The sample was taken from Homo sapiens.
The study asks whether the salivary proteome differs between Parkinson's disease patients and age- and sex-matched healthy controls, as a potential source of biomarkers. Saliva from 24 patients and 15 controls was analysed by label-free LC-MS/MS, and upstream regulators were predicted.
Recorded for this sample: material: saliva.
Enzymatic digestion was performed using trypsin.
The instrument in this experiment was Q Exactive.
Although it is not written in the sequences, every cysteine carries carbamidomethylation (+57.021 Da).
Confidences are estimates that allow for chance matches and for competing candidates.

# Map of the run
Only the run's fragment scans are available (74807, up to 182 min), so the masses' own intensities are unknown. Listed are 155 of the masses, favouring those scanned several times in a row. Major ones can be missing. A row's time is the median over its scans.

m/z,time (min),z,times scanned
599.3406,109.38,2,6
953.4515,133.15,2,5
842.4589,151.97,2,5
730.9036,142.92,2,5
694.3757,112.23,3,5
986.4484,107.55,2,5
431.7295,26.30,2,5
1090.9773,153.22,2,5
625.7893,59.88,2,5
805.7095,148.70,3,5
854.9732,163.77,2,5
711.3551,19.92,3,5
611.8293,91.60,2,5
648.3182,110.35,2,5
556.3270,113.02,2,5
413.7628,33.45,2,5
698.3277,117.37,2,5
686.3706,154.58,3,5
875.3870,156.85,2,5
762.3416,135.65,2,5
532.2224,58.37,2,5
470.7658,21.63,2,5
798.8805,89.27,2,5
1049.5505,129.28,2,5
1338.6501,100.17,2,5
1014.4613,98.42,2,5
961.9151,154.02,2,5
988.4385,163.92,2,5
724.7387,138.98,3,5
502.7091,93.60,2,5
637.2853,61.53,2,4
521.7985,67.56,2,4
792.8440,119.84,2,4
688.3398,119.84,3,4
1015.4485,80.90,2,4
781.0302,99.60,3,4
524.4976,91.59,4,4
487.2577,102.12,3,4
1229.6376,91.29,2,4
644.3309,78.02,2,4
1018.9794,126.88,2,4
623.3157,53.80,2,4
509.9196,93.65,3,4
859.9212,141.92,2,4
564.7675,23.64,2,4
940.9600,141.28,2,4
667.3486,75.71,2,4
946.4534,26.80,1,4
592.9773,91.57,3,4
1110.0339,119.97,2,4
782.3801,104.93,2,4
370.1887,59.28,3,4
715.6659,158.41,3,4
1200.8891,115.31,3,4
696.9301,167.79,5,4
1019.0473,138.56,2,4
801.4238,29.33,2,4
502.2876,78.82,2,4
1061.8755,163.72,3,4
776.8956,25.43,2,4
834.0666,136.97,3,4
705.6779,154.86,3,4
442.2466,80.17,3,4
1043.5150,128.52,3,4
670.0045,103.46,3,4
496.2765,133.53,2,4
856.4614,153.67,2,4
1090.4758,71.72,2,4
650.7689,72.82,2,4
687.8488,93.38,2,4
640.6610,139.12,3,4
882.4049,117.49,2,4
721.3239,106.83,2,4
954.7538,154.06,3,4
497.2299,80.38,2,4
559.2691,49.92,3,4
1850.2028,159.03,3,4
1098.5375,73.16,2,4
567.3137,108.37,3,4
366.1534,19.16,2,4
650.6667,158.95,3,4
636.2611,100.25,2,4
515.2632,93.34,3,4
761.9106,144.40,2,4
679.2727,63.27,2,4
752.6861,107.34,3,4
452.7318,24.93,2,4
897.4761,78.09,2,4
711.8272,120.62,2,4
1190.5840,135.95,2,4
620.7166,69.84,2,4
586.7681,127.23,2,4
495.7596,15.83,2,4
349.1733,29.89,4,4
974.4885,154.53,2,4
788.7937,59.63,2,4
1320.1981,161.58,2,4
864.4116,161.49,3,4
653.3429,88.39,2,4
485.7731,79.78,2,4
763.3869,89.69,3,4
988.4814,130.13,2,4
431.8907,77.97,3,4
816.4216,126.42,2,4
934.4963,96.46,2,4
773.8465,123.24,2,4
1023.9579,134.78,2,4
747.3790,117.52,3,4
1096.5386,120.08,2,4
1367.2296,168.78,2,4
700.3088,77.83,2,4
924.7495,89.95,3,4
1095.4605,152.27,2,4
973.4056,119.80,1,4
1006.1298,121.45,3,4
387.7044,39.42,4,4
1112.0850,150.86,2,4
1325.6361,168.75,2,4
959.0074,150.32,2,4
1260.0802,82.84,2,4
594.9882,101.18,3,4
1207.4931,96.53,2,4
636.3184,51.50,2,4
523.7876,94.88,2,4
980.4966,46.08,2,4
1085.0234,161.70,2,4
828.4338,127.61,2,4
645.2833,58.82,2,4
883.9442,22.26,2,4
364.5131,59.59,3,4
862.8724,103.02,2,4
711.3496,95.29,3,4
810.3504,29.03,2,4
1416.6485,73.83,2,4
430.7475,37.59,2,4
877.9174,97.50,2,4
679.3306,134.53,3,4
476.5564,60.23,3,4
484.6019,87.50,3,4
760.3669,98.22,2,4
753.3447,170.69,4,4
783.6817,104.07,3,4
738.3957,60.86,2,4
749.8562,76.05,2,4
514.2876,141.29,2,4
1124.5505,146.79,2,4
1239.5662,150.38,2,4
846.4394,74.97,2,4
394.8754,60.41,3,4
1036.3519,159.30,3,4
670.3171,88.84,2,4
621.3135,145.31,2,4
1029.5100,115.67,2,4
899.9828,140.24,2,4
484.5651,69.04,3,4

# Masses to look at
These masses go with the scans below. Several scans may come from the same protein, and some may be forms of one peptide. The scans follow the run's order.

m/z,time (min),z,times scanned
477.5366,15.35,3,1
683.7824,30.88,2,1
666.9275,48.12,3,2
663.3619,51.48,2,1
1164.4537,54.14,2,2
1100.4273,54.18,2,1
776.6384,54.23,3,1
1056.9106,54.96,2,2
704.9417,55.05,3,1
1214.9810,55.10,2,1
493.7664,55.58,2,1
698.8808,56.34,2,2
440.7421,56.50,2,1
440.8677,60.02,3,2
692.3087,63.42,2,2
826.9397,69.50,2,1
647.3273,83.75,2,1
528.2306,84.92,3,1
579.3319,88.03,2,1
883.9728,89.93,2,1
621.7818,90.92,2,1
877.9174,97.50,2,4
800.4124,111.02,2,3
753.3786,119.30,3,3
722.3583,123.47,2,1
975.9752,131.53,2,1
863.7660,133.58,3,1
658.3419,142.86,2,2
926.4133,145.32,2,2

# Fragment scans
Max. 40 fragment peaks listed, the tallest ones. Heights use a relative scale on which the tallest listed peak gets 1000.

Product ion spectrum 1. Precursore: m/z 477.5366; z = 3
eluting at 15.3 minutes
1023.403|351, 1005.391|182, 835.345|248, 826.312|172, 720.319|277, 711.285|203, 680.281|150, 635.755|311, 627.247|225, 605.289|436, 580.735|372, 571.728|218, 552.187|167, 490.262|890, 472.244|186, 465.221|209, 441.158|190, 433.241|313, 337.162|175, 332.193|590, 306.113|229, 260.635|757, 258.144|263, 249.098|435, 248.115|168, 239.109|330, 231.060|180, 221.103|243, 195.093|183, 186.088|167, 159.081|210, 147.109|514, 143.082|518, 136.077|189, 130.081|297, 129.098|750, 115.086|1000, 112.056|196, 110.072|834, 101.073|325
Peak identities: 110.072 is immonium H | 115.086 is a2 | 143.082 is b2 | 186.088 is GQ internal | 231.060 is DD internal | 258.144 is y2-NH3 | 332.193 is y3 | 337.162 is AQH internal | 433.241 is y4 | 441.158 is HGMD internal | 465.221 is b5 | 490.262 is y5 | 571.728 is y11-H2O^2 | 580.735 is y11^2 | 605.289 is y6 | 635.755 is y12-H2O^2 | 680.281 is y13^2 | 711.285 is b7 | 720.319 is y7 | 826.312 is b8 | 835.345 is y8 | 1005.391 is y10-H2O | 1023.403 is y10
Candidate peptides:
1) AAQHGMDDDGTGQK (almost certain, 99%)
Protein: Gelsolin (GSN, P06396)

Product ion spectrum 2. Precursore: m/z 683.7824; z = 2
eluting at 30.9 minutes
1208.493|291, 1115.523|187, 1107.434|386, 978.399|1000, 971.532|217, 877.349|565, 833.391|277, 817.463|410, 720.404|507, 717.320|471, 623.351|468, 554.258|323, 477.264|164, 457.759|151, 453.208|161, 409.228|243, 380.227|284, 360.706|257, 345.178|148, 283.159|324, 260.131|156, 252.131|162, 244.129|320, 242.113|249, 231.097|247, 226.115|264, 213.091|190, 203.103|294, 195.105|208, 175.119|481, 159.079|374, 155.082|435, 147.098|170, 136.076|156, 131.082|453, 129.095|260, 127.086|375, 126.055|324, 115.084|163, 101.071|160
Peak identities: 131.082 is a2 | 136.076 is immonium Y | 159.079 is b2 | 175.119 is y1 | 203.103 is TE-CO internal | 231.097 is TE internal | 242.113 is b3-H2O | 453.208 is y3 | 554.258 is y4 | 717.320 is y5 | 877.349 is y6 | 978.399 is y7 | 1107.434 is y8 | 1208.493 is y9
Candidate peptides:
1) SATETCYTYDR (almost certain, 99%)
Protein: Immunoglobulin J chain (JCHAIN, P01591)

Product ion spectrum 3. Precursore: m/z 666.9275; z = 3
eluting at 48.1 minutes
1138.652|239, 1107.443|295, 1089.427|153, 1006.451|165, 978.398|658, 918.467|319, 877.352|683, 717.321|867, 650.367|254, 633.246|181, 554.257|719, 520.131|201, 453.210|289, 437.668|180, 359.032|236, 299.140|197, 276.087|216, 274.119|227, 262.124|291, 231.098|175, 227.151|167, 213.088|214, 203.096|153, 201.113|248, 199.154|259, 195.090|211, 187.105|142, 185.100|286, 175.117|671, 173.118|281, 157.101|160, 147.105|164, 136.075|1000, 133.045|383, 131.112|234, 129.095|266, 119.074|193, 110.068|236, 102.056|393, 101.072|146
Compared with scan 2, the neutral mass is about 632.21 Da heavier. Shared peaks include scan 2's y1, y3, y4, y5, y6, y7 and y8.
Peak identities: 102.056 is immonium E | 133.045 is immonium C(cam) | 136.075 is immonium Y | 175.117 is y1 | 213.088 is TE-H2O internal | 231.098 is TE internal | 274.119 is b2 | 453.210 is y3 | 520.131 is CDED internal | 554.257 is y4 | 717.321 is y5 | 877.352 is y6 | 978.398 is y7 | 1089.427 is y8-H2O | 1107.443 is y8
Candidate peptides:
1) ICDEDSATETCYTYDR (almost certain, 99%)
Protein: Immunoglobulin J chain (JCHAIN, P01591)

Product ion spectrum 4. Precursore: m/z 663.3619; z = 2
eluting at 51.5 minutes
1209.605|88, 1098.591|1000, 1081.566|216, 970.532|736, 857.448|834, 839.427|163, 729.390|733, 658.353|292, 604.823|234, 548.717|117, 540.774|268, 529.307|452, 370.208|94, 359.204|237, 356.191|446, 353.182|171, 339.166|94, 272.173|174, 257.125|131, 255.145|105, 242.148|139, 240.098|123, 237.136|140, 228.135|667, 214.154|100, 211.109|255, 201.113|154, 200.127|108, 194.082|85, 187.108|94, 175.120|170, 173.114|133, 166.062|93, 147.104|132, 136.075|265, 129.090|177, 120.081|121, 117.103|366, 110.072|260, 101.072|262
Peak identities: 101.072 is immonium Q | 175.120 is y1 | 211.109 is b2-NH3 | 228.135 is b2 | 255.145 is y2-NH3 | 257.125 is QQ internal | 272.173 is y2 | 339.166 is b3-NH3 | 356.191 is b3 | 359.204 is y3 | 370.208 is QQL internal | 529.307 is y5 | 604.823 is y11-H2O^2 | 658.353 is y6 | 729.390 is y7 | 857.448 is y8 | 970.532 is y9 | 1081.566 is y10-NH3 | 1098.591 is y10
Candidate peptides:
1) VQQLQAEGLSPR (almost certain, 99%)
Protein: Carbonyl reductase [NADPH] 1 (CBR1, P16152) (or a close relative)

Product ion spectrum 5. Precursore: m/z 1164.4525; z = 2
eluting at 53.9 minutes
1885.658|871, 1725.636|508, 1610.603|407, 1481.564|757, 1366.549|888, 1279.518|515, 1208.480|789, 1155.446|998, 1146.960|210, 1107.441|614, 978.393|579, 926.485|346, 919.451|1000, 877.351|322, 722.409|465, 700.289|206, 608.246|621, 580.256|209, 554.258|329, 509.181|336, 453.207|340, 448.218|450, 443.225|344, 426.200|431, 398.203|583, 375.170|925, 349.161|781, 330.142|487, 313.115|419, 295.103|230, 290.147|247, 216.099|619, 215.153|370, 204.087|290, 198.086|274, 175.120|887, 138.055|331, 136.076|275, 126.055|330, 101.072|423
Against scan 3, the neutral mass is about 329.13 Da heavier. Shared peaks include that scan's y1, y3, y4, y6, y7 and y8.
Peak identities: 101.072 is a1 | 136.076 is immonium Y | 175.120 is y1 | 198.086 is b2-H2O | 216.099 is b2 | 290.147 is y2 | 313.115 is b3-NH3 | 330.142 is b3 | 426.200 is b4-NH3 | 443.225 is b4 | 453.207 is y3 | 554.258 is y4 | 700.289 is y5-NH3 | 877.351 is y6 | 978.393 is y7 | 1107.441 is y8 | 1155.446 is p-H2O^2 | 1208.480 is y9 | 1279.518 is y10 | 1366.549 is y11 | 1481.564 is y12 | 1610.603 is y13 | 1725.636 is y14 | 1885.658 is y15
Candidate peptides:
1) QSNICDEDSATETCYTYDR (almost certain, 99%)
Protein: Immunoglobulin J chain (JCHAIN, P01591)

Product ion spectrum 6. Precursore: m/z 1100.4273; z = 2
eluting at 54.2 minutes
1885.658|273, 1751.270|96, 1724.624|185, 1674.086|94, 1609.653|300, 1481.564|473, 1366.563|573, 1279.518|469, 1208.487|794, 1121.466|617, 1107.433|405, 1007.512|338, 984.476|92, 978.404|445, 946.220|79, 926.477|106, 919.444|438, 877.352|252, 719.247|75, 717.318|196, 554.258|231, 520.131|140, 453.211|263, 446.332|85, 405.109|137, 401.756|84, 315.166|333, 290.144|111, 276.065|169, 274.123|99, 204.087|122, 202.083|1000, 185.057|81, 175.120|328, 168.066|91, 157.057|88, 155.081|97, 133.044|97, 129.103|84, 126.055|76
Compared with scan 5, this peptide measures about 128.05 Da lighter. Recurring here: scan 5's y6, y7, y8, y9, y10, y11, y12 and y15. Shifted by that mass: scan 5's b4 to 315.166 (b3 here).
Peak identities: 133.044 is immonium C(cam) | 175.120 is y1 | 185.057 is b2-NH3 | 202.083 is b2 | 274.123 is IC internal | 276.065 is CD internal | 290.144 is y2 | 315.166 is b3 | 405.109 is CDE internal | 453.211 is y3 | 520.131 is CDED internal | 554.258 is y4 | 717.318 is y5 | 877.352 is y6 | 978.404 is y7 | 1107.433 is y8 | 1208.487 is y9 | 1279.518 is y10 | 1366.563 is y11 | 1481.564 is y12 | 1885.658 is y15
Candidate peptides:
1) SNICDEDSATETCYTYDR (almost certain, 99%)
Protein: Immunoglobulin J chain (JCHAIN, P01591)

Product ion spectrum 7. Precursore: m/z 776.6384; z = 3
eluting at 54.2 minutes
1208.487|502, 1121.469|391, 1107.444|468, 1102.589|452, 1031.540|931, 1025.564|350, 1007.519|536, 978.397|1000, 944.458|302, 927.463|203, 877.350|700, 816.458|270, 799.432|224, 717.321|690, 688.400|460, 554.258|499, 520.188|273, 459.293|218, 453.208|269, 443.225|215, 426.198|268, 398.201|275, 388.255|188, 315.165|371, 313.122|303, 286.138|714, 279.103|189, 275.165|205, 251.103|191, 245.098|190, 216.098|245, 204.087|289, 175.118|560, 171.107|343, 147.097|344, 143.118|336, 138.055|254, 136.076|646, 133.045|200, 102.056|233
Same neutral mass as scan 5, at another charge and at about the same time. Shared peaks include that scan's b4, y1, y3, y4, y6, y7, y8 and y9.
Peak identities: 102.056 is immonium E | 136.076 is immonium Y | 175.118 is y1 | 216.098 is b2 | 315.165 is SNI internal | 426.198 is b4-NH3 | 443.225 is b4 | 453.208 is y3 | 554.258 is y4 | 717.321 is y5 | 877.350 is y6 | 978.397 is y7 | 1107.444 is y8 | 1208.487 is y9
Candidate peptides:
1) QSNICDEDSATETCYTYDR (almost certain, 99%)
Protein: Immunoglobulin J chain (JCHAIN, P01591)

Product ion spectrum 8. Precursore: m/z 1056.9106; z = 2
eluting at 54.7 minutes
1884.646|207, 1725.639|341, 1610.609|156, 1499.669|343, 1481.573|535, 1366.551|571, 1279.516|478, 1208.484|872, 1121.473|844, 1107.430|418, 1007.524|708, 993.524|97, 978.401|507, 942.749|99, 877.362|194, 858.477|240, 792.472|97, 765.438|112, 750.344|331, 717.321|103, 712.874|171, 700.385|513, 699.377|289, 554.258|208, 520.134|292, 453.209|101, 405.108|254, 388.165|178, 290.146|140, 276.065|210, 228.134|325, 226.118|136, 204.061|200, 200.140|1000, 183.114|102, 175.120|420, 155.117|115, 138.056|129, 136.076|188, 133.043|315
Against scan 6, this peptide measures about 87.03 Da lighter. Recurring here: scan 6's y5, y6, y7, y8, y9, y10, y11 and y12. Moved by the same mass: scan 6's b3 to 228.134 (b2 here).
Peak identities: 133.043 is immonium C(cam) | 136.076 is immonium Y | 175.120 is y1 | 200.140 is a2 | 228.134 is b2 | 276.065 is CD internal | 290.146 is y2 | 388.165 is b3 | 405.108 is CDE internal | 453.209 is y3 | 520.134 is CDED internal | 554.258 is y4 | 717.321 is y5 | 877.362 is y6 | 978.401 is y7 | 1107.430 is y8 | 1208.484 is y9 | 1279.516 is y10 | 1366.551 is y11 | 1481.573 is y12 | 1610.609 is y13 | 1725.639 is y14
Candidate peptides:
1) NICDEDSATETCYTYDR (almost certain, 99%)
Protein: Immunoglobulin J chain (JCHAIN, P01591)

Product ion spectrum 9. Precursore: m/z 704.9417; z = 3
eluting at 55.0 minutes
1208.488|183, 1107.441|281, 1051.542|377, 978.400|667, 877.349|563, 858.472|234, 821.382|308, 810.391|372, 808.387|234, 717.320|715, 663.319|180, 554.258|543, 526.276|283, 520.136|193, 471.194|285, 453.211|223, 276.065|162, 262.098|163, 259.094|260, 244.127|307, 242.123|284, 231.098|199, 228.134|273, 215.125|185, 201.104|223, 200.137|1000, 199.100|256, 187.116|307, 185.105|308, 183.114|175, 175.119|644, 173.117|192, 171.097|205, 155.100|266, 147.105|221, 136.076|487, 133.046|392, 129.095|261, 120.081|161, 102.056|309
The same neutral mass as scan 8, at another charge and at about the same time. Recurring here: scan 8's y1, y3, y4, y5, y6, y7, y8 and y9.
Peak identities: 102.056 is immonium E | 136.076 is immonium Y | 175.119 is y1 | 200.137 is a2 | 228.134 is b2 | 231.098 is TE internal | 276.065 is CD internal | 453.211 is y3 | 520.136 is CDED internal | 554.258 is y4 | 717.320 is y5 | 877.349 is y6 | 978.400 is y7 | 1107.441 is y8 | 1208.488 is y9
Candidate peptides:
1) NICDEDSATETCYTYDR (almost certain, 99%)
Protein: Immunoglobulin J chain (JCHAIN, P01591)

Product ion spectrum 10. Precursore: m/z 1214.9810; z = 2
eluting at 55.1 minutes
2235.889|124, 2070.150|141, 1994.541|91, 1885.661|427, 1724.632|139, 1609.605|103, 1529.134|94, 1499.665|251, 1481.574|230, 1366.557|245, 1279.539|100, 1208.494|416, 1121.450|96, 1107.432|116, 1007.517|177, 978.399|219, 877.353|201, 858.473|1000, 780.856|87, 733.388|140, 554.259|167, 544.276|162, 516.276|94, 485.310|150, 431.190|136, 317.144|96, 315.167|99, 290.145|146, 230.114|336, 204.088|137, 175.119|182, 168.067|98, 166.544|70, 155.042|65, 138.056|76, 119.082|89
Relative to scan 7, the neutral mass is about 101.05 Da heavier. The peaks in common include scan 7's y1, y4, y6, y7, y8 and y9. Shifted by that mass: scan 7's b2 to 317.144 (b3 here), b4 to 544.276 (b5 here).
Peak identities: 175.119 is y1 | 230.114 is b2 | 290.145 is y2 | 315.167 is SNI internal | 317.144 is b3 | 431.190 is b4 | 516.276 is a5 | 544.276 is b5 | 554.259 is y4 | 877.353 is y6 | 978.399 is y7 | 1107.432 is y8 | 1208.494 is y9 | 1279.539 is y10 | 1366.557 is y11 | 1481.574 is y12 | 1885.661 is y15
Candidate peptides:
1) TQSNICDEDSATETCYTYDR (almost certain, 99%)
Protein: Immunoglobulin J chain (JCHAIN, P01591)

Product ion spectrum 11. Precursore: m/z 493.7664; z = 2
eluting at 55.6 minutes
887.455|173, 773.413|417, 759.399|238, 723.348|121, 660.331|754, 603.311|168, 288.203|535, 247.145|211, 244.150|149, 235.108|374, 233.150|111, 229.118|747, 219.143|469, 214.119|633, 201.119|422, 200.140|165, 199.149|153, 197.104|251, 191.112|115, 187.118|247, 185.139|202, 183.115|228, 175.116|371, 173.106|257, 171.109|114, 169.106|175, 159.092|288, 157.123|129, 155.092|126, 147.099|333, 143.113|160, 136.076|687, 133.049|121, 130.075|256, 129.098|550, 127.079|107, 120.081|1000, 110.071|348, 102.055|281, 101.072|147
Peak identities: 102.055 is immonium E | 175.116 is y1 | 214.119 is b2 | 288.203 is y2 | 603.311 is y5 | 660.331 is y6 | 773.413 is y7 | 887.455 is y8
Candidate peptides:
1) VNIGAEDLR (almost certain, 99%)
Protein: Plastin-3 (PLS3, P13797)

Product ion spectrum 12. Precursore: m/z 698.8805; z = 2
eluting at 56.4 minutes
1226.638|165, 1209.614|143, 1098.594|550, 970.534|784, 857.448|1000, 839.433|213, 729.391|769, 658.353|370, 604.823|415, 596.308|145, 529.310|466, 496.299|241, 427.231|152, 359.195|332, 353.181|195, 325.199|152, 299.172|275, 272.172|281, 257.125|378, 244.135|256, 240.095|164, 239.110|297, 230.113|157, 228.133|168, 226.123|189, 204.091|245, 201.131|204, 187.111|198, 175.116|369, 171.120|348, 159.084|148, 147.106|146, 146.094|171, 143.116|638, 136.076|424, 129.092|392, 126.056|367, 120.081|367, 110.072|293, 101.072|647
Compared with scan 4, this peptide measures about 71.04 Da heavier. Shared peaks include scan 4's y1, y2, y5, y6, y7, y8, y9 and y10. Moved by the same mass: scan 4's b2 to 299.172 (b3 here), b3 to 427.231 (b4 here).
Peak identities: 101.072 is immonium Q | 143.116 is a2 | 175.116 is y1 | 228.133 is VQ internal | 257.125 is QQ internal | 272.172 is y2 | 299.172 is b3 | 427.231 is b4 | 529.310 is y5 | 604.823 is y11-H2O^2 | 658.353 is y6 | 729.391 is y7 | 839.433 is y8-H2O | 857.448 is y8 | 970.534 is y9 | 1098.594 is y10 | 1209.614 is y11-NH3
Candidate peptides:
1) AVQQLQAEGLSPR (almost certain, 99%)
Protein: Carbonyl reductase [NADPH] 1 (CBR1, P16152) (or a close relative)

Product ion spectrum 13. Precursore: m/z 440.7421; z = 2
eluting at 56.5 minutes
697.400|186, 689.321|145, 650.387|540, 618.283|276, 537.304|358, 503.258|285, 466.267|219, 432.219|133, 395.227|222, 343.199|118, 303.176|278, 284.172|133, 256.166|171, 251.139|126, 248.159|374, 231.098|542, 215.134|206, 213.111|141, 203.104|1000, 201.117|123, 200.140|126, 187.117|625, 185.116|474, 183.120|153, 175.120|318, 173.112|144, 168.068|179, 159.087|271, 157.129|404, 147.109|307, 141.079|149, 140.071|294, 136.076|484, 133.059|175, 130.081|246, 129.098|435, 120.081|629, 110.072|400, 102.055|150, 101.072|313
Peak identities: 102.055 is immonium E | 120.081 is immonium F | 203.104 is a2 | 231.098 is b2 | 248.159 is y2 | 256.166 is LAA internal | 395.227 is y3 | 466.267 is y4 | 537.304 is y5 | 650.387 is y6
Candidate peptides:
1) TELAAFTK (almost certain, 99%)
Protein: Protein S100-A11 (S100A11, P31949)

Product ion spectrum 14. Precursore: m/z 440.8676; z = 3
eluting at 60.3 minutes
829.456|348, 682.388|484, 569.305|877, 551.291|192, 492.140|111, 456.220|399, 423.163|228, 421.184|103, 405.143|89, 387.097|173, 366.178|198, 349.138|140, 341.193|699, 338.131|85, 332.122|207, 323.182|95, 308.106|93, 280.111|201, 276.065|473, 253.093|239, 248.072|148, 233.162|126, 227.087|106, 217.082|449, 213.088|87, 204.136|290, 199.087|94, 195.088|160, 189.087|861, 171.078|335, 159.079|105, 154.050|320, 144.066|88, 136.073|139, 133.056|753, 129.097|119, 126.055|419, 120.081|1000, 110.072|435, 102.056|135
Peak identities: 102.056 is immonium E | 110.072 is immonium H | 120.081 is immonium F | 189.087 is a2 | 195.088 is HG internal | 204.136 is y2 | 217.082 is b2 | 248.072 is DC-CO internal | 253.093 is DH internal | 276.065 is DC internal | 280.111 is CF-CO internal | 308.106 is CF internal | 323.182 is y3-H2O | 341.193 is y3 | 366.178 is LDH internal | 456.220 is y4 | 492.140 is b4 | 551.291 is y5-H2O | 569.305 is y5 | 682.388 is y6 | 829.456 is y7
Candidate peptides:
1) SEDCFILDHGK (almost certain, 99%)
Protein: Gelsolin (GSN, P06396)

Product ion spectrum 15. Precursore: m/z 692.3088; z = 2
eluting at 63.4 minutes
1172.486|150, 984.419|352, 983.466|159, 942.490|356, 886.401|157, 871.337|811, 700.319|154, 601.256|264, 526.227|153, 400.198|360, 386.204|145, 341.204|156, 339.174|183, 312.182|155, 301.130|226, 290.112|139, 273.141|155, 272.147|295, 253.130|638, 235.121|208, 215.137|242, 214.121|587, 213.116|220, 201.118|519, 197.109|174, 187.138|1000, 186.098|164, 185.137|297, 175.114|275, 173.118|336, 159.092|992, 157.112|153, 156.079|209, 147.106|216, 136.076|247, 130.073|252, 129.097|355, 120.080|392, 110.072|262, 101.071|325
Peak identities: 101.071 is immonium Q | 110.072 is immonium H | 156.079 is y1 | 159.092 is immonium W | 214.121 is b2 | 235.121 is y2-H2O | 253.130 is y2 | 400.198 is b3 | 526.227 is y5 | 871.337 is y8 | 984.419 is y9
Candidate peptides:
1) VNWIGCQGSEPH (almost certain, 99%)
Protein: Sulfhydryl oxidase 1 (QSOX1, O00391)

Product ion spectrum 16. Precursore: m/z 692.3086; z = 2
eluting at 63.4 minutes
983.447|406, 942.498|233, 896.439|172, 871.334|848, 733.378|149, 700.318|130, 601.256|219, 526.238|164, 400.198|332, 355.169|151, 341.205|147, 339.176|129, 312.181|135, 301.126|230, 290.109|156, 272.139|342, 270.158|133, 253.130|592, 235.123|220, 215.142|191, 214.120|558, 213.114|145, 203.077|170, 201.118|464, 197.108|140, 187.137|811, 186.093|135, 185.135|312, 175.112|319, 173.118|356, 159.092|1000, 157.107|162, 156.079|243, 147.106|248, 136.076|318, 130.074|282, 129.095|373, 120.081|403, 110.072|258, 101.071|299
The same precursor as scan 15 and at about the same time. Recurring here: that scan's b2, b3, y1, y2 and y8.
Peak identities: 101.071 is immonium Q | 110.072 is immonium H | 156.079 is y1 | 159.092 is immonium W | 214.120 is b2 | 253.130 is y2 | 400.198 is b3 | 871.334 is y8
Candidate peptides:
1) VNWIGCQGSEPH (more likely than not, 75%)
Protein: Sulfhydryl oxidase 1 (QSOX1, O00391), if the peptide is right

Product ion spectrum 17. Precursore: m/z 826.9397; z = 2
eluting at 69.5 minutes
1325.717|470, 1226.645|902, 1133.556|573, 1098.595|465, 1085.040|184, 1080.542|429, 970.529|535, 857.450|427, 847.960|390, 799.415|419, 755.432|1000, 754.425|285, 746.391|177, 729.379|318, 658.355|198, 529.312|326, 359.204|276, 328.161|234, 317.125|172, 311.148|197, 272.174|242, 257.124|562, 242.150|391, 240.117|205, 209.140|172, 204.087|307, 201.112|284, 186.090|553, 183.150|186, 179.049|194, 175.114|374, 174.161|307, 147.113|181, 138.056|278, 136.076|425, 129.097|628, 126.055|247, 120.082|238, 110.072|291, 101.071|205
Compared with scan 12, the neutral mass is about 256.12 Da heavier. Shared peaks include scan 12's y2, y5, y6, y7, y8, y9 and y10.
Peak identities: 101.071 is immonium Q | 186.090 is b2 | 242.150 is AAV internal | 257.124 is b3 | 272.174 is y2 | 328.161 is b4 | 359.204 is y3 | 529.312 is y5 | 658.355 is y6 | 729.379 is y7 | 857.450 is y8 | 970.529 is y9 | 1098.595 is y10 | 1226.645 is y11 | 1325.717 is y12
Candidate peptides:
1) GQAAVQQLQAEGLSPR (almost certain, 99%)
Protein: Carbonyl reductase [NADPH] 1 (CBR1, P16152) (or a close relative)

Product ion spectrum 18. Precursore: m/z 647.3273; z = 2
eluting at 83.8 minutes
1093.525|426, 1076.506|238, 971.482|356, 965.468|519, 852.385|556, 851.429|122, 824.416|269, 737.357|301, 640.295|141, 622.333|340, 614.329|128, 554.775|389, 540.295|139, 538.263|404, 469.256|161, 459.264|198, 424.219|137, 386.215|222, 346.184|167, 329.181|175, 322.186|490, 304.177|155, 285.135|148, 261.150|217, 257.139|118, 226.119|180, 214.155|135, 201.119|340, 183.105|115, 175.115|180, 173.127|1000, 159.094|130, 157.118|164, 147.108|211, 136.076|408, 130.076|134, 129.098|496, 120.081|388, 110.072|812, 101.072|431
Peak identities: 101.072 is immonium Q | 136.076 is immonium Y | 173.127 is a2 | 329.181 is b3 | 346.184 is y3 | 459.264 is y4 | 538.263 is y9-H2O^2 | 622.333 is y5 | 737.357 is y6 | 852.385 is y7 | 965.468 is y8 | 1076.506 is y9-NH3 | 1093.525 is y9
Candidate peptides:
1) TVQLDDYLNGR (almost certain, 99%)
Protein: Gelsolin (GSN, P06396)

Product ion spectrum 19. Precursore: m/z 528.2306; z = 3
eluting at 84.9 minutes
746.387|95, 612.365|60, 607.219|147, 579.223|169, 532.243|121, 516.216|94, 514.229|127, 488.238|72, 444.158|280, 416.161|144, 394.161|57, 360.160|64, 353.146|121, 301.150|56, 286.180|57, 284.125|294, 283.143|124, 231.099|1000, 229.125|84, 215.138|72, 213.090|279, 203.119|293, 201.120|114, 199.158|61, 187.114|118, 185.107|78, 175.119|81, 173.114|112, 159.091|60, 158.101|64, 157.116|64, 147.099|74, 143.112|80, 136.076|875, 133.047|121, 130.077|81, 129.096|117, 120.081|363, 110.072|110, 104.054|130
Peak identities: 104.054 is immonium M | 136.076 is immonium Y | 203.119 is a2 | 213.090 is y2-H2O | 215.138 is LT internal | 231.099 is y2 | 284.125 is PDA internal | 286.180 is TAL internal | 360.160 is b3 | 394.161 is y3 | 444.158 is PDAC internal | 514.229 is b5-H2O | 532.243 is b5 | 607.219 is y5-H2O | 746.387 is b7
Candidate peptides:
1) MVETALTPDACYPD (highly likely, 85%)
Protein: Immunoglobulin J chain (JCHAIN, P01591)

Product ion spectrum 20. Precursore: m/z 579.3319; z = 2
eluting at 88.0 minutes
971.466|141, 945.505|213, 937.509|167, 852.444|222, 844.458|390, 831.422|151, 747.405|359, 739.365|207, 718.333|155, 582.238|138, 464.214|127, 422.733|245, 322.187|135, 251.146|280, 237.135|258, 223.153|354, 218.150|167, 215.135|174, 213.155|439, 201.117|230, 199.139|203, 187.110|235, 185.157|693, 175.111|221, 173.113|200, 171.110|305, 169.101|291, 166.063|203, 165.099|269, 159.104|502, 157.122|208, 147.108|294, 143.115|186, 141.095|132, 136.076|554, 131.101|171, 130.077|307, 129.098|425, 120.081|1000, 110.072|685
Peak identities: 120.081 is immonium F | 218.150 is y2 | 422.733 is y8^2 | 747.405 is y7 | 844.458 is y8 | 945.505 is y9
Candidate peptides:
1) LVTPPAVFDAK (highly likely, 85%)
Protein: Annexin A3 (ANXA3, P12429)

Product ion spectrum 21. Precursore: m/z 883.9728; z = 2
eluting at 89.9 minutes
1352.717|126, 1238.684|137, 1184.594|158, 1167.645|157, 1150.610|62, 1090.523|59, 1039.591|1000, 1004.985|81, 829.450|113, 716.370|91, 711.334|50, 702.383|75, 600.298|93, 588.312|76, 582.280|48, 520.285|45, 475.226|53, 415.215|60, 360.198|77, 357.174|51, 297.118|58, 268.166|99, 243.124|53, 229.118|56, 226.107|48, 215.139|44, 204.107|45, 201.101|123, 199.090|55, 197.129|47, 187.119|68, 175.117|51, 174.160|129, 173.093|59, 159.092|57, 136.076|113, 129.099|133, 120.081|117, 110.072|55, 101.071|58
Peak identities: 101.071 is immonium Q | 173.093 is b2 | 175.117 is y1 | 197.129 is TI-H2O internal | 215.139 is TI internal | 229.118 is ID internal | 268.166 is b3-H2O | 357.174 is IEN internal | 360.198 is y3 | 415.215 is b4 | 475.226 is y4 | 582.280 is b6-H2O | 588.312 is y5 | 600.298 is b6 | 711.334 is b7-NH3 | 716.370 is y6 | 829.450 is y7 | 1039.591 is y9 | 1150.610 is y10-NH3 | 1167.645 is y10 | 1238.684 is y11 | 1352.717 is y12
Candidate peptides:
1) ATIENAQPILQIDNAR (almost certain, 99%)
Protein: Keratin, type I cytoskeletal 16 (KRT16, P08779) (or a close relative)

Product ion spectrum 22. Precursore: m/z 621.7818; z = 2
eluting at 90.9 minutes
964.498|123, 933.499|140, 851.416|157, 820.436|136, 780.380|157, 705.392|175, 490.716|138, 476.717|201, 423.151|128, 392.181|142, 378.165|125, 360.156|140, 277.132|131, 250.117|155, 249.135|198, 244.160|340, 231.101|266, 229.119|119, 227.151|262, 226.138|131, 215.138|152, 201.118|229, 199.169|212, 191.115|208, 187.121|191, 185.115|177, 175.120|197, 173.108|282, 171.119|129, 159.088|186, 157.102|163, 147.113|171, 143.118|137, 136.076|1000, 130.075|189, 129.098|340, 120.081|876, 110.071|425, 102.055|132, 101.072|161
Peak identities: 102.055 is immonium E | 110.071 is immonium H | 120.081 is immonium F | 490.716 is b9^2
Candidate peptides:
1) GDLSGHFEHLM (less likely, 30%)
Protein: Annexin A3 (ANXA3, P12429), if the peptide is right

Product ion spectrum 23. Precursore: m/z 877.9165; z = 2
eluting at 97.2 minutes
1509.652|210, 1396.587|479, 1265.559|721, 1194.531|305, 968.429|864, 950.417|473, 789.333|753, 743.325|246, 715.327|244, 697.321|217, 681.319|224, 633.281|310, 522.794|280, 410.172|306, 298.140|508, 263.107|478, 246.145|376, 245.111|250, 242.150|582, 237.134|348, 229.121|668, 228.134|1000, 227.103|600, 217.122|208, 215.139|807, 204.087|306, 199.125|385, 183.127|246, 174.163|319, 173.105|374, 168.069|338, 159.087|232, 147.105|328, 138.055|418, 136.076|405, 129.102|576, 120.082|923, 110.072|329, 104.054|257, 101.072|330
Peak identities: 101.072 is immonium Q | 104.054 is immonium M | 110.072 is immonium H | 228.134 is y2-H2O | 229.121 is y2-NH3 | 237.134 is b2 | 246.145 is y2 | 298.140 is PEA internal | 633.281 is b12^2 | 681.319 is b6 | 950.417 is b9-H2O | 968.429 is b9 | 1194.531 is b11 | 1265.559 is b12 | 1396.587 is b13
Candidate peptides:
1) VHVSEEGTEPEAMLQV (highly likely, 90%)
Protein: Gelsolin (GSN, P06396)

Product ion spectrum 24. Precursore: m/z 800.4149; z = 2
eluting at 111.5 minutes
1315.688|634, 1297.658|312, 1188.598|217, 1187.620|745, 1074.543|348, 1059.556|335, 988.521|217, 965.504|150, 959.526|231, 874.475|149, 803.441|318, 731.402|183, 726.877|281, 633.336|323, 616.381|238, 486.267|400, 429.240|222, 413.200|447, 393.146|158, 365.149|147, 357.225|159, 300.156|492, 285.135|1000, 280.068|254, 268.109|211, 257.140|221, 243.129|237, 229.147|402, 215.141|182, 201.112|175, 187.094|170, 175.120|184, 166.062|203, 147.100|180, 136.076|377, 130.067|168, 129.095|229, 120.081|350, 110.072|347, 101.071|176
Peak identities: 101.071 is immonium Q | 110.072 is immonium H | 120.081 is immonium F | 175.120 is y1 | 257.140 is a2 | 285.135 is b2 | 357.225 is y3-H2O | 413.200 is b3 | 486.267 is y4-NH3 | 616.381 is y5 | 726.877 is y12^2 | 731.402 is y6 | 959.526 is y8 | 1074.543 is y9 | 1187.620 is y10 | 1297.658 is y11-H2O | 1315.688 is y11
Candidate peptides:
1) FHQLDIDDLQSIR (highly likely, 90%)
Protein: Carbonyl reductase [NADPH] 1 (CBR1, P16152) (or a close relative)

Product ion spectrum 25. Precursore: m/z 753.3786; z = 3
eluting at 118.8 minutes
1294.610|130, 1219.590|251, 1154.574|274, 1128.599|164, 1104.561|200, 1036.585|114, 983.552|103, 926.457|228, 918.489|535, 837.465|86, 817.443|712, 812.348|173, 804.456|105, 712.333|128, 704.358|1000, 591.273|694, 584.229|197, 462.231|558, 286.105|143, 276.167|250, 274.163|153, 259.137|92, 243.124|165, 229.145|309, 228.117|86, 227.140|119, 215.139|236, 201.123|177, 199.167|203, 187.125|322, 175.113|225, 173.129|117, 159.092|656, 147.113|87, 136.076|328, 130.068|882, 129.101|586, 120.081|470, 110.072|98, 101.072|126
Peak identities: 101.072 is immonium Q | 159.092 is immonium W | 215.139 is b2 | 259.137 is y2-NH3 | 276.167 is y2 | 462.231 is y4 | 584.229 is PENQD internal | 591.273 is y5 | 704.358 is y6 | 817.443 is y7 | 918.489 is y8 | 926.457 is b8 | 1104.561 is y9 | 1154.574 is b10 | 1219.590 is y10
Candidate peptides:
1) LTKPENQDIDWTLLEGETR (almost certain, 99%)
Protein: Plastin-3 (PLS3, P13797)

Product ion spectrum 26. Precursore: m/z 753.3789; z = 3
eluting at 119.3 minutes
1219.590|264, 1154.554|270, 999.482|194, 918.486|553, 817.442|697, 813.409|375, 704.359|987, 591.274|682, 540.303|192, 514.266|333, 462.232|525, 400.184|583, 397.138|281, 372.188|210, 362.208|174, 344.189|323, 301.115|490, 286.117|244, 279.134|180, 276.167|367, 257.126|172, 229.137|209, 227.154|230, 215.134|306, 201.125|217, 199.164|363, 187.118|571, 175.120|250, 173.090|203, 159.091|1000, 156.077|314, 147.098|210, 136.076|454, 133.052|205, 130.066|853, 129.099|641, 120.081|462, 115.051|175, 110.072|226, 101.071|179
Same precursor as scan 25. The peaks in common include that scan's b10, y2, y4, y5, y6, y7, y8 and y10.
Peak identities: 101.071 is immonium Q | 159.091 is immonium W | 175.120 is y1 | 276.167 is y2 | 462.232 is y4 | 591.274 is y5 | 704.359 is y6 | 817.442 is y7 | 918.486 is y8 | 1154.554 is b10 | 1219.590 is y10
Candidate peptides:
1) LTKPENQDIDWTLLEGETR (almost certain, 99%)
Protein: Plastin-3 (PLS3, P13797)

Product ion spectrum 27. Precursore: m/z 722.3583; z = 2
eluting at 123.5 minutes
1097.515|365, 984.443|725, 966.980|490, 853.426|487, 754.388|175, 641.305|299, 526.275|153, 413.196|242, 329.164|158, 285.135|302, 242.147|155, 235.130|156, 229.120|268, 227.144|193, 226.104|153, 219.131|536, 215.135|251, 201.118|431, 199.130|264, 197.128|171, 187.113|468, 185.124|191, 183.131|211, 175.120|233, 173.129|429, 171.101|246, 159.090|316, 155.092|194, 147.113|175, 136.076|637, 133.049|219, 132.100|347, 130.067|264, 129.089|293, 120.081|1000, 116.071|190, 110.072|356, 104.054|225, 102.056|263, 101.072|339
Peak identities: 101.072 is immonium Q | 110.072 is immonium H | 120.081 is immonium F | 132.100 is y1 | 219.131 is y2 | 285.135 is b2 | 413.196 is b3 | 526.275 is b4 | 641.305 is b5 | 754.388 is b6 | 984.443 is b8 | 1097.515 is b9
Candidate peptides:
1) FHQLDIDDLQSI (almost certain, 99%)
Protein: Carbonyl reductase [NADPH] 1 (CBR1, P16152) (or a close relative)

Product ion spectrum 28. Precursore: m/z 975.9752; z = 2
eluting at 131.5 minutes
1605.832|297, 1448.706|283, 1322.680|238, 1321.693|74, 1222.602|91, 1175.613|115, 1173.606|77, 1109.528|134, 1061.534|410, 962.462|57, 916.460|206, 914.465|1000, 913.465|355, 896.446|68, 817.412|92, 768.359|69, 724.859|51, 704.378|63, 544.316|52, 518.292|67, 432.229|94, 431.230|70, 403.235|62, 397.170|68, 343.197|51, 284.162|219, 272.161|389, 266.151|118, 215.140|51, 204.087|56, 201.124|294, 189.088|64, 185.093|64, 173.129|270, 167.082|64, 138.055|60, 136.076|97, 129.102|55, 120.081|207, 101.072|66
Peak identities: 120.081 is immonium F | 129.102 is y1-H2O | 189.088 is b2 | 284.162 is b3-H2O | 343.197 is y3-NH3 | 518.292 is y5 | 704.378 is y6 | 724.859 is y12^2 | 962.462 is y8 | 1109.528 is y9 | 1222.602 is y10 | 1448.706 is y12
Candidate peptides:
1) STLSNPELFEEWTGNVK (highly likely, 90%)
Protein: Aspartate aminotransferase, cytoplasmic (GOT1, P17174)

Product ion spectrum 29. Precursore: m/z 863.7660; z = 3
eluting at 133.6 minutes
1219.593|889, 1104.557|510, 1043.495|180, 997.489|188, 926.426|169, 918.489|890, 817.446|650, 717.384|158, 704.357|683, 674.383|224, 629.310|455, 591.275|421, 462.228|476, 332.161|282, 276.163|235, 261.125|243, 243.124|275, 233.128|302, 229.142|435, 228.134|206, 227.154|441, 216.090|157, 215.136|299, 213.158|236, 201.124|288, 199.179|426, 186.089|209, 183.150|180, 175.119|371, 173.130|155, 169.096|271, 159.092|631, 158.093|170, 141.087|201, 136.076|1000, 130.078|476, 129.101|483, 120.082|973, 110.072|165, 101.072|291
Relative to scan 26, this peptide measures about 331.16 Da heavier. Recurring here: that scan's y1, y2, y4, y5, y6, y7, y8 and y10.
Peak identities: 101.072 is immonium Q | 136.076 is immonium Y | 158.093 is y1-NH3 | 159.092 is immonium W | 169.096 is PA internal | 175.119 is y1 | 233.128 is a2 | 261.125 is b2 | 276.163 is y2 | 332.161 is b3 | 462.228 is y4 | 591.275 is y5 | 629.310 is b11^2 | 674.383 is b6 | 704.357 is y6 | 817.446 is y7 | 918.489 is y8 | 997.489 is b9-NH3 | 1104.557 is y9 | 1219.593 is y10
Candidate peptides:
1) YPALTKPENQDIDWTLLEGETR (almost certain, 99%)
Protein: Plastin-3 (PLS3, P13797)

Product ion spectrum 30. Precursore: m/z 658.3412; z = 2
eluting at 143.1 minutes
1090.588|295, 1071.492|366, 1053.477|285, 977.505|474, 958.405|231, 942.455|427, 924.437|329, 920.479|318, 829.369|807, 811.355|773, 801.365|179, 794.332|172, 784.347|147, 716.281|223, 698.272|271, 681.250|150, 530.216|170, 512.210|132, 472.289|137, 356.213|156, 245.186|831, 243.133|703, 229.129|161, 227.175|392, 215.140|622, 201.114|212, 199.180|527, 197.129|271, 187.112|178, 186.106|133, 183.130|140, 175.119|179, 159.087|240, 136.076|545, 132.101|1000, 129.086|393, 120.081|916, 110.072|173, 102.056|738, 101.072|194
Peak identities: 101.072 is a2 | 102.056 is immonium E | 132.101 is y1 | 215.140 is IE-CO internal | 227.175 is y2-H2O | 243.133 is IE internal | 245.186 is y2 | 356.213 is y3-H2O | 512.210 is b6-H2O | 530.216 is b6 | 698.272 is b8-H2O | 716.281 is b8 | 811.355 is b9-H2O | 829.369 is b9 | 924.437 is b10-H2O | 942.455 is b10 | 1053.477 is b11-H2O | 1071.492 is b11
Candidate peptides:
1) GAGTNEDALIEIL (almost certain, 99%)
Protein: Annexin A3 (ANXA3, P12429)

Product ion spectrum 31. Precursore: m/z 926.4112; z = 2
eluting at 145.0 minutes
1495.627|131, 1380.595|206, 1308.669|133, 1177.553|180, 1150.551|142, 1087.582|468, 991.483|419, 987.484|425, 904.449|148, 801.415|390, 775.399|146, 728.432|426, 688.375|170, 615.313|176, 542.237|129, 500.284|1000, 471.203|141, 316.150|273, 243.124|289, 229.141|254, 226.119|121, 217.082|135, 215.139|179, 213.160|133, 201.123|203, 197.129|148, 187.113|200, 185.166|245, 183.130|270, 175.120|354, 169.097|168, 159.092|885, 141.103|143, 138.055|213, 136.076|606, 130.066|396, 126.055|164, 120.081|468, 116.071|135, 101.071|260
Peak identities: 136.076 is immonium Y | 159.092 is immonium W | 175.120 is y1 | 500.284 is y4 | 615.313 is y5 | 801.415 is y7 | 987.484 is y8 | 1150.551 is y9 | 1380.595 is y11 | 1495.627 is y12
Candidate peptides:
1) LGWDDDYWSVDPLDR (almost certain, 99%)
Protein: Gelsolin (GSN, P06396)

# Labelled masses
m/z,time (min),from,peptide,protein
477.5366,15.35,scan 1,AAQHGMDDDGTGQK,GSN
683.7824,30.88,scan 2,SATETCYTYDR,JCHAIN
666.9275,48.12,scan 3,ICDEDSATETCYTYDR,JCHAIN
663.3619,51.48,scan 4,VQQLQAEGLSPR,CBR1 (or a close relative)
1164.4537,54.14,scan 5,QSNICDEDSATETCYTYDR,JCHAIN
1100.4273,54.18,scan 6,SNICDEDSATETCYTYDR,JCHAIN
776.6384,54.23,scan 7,QSNICDEDSATETCYTYDR,JCHAIN
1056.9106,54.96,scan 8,NICDEDSATETCYTYDR,JCHAIN
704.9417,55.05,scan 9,NICDEDSATETCYTYDR,JCHAIN
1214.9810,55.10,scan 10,TQSNICDEDSATETCYTYDR,JCHAIN
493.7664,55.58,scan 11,VNIGAEDLR,PLS3
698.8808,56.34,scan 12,AVQQLQAEGLSPR,CBR1 (or a close relative)
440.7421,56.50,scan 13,TELAAFTK,S100A11
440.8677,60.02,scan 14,SEDCFILDHGK,GSN
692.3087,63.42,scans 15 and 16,VNWIGCQGSEPH,QSOX1
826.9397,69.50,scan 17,GQAAVQQLQAEGLSPR,CBR1 (or a close relative)
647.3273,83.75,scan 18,TVQLDDYLNGR,GSN
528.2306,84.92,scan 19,MVETALTPDACYPD,JCHAIN
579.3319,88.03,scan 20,LVTPPAVFDAK,ANXA3
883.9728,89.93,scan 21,ATIENAQPILQIDNAR,KRT16 (or a close relative)
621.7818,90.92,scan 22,GDLSGHFEHLM (only a guess),"ANXA3, if the peptide is right"
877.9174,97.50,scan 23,VHVSEEGTEPEAMLQV,GSN
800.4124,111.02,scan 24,FHQLDIDDLQSIR,CBR1 (or a close relative)
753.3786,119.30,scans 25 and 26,LTKPENQDIDWTLLEGETR,PLS3
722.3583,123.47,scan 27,FHQLDIDDLQSI,CBR1 (or a close relative)
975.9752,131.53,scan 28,STLSNPELFEEWTGNVK,GOT1
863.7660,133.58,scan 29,YPALTKPENQDIDWTLLEGETR,PLS3
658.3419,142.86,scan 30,GAGTNEDALIEIL,ANXA3
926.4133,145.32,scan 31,LGWDDDYWSVDPLDR,GSN

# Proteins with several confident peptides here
- Scans 1, 14, 18, 23 and 31: 5 peptides of Gelsolin (GSN, P06396). These scans cover residues 132-142, 258-273, 328-338, 434-447 and 761-775 of its 782 residues.
- Scans 2, 3, 5, 6, 7, 8, 9, 10 and 19: 7 peptides of Immunoglobulin J chain (JCHAIN, P01591). These scans cover residues 109-128 and 146-159 of its 159 residues.
- Scans 4, 12, 17, 24 and 27: 5 peptides of Carbonyl reductase [NADPH] 1 (CBR1, P16152). These scans cover residues 43-71 of its 277 residues. Each could also come from a close relative.
- Scans 11, 25, 26 and 29: 3 peptides of Plastin-3 (PLS3, P13797). These scans cover residues 212-220 and 377-398 of its 630 residues.
- Scans 20 and 30: 2 peptides of Annexin A3 (ANXA3, P12429). These scans cover residues 87-97 and 105-117 of its 323 residues. Scan 22 may belong here too.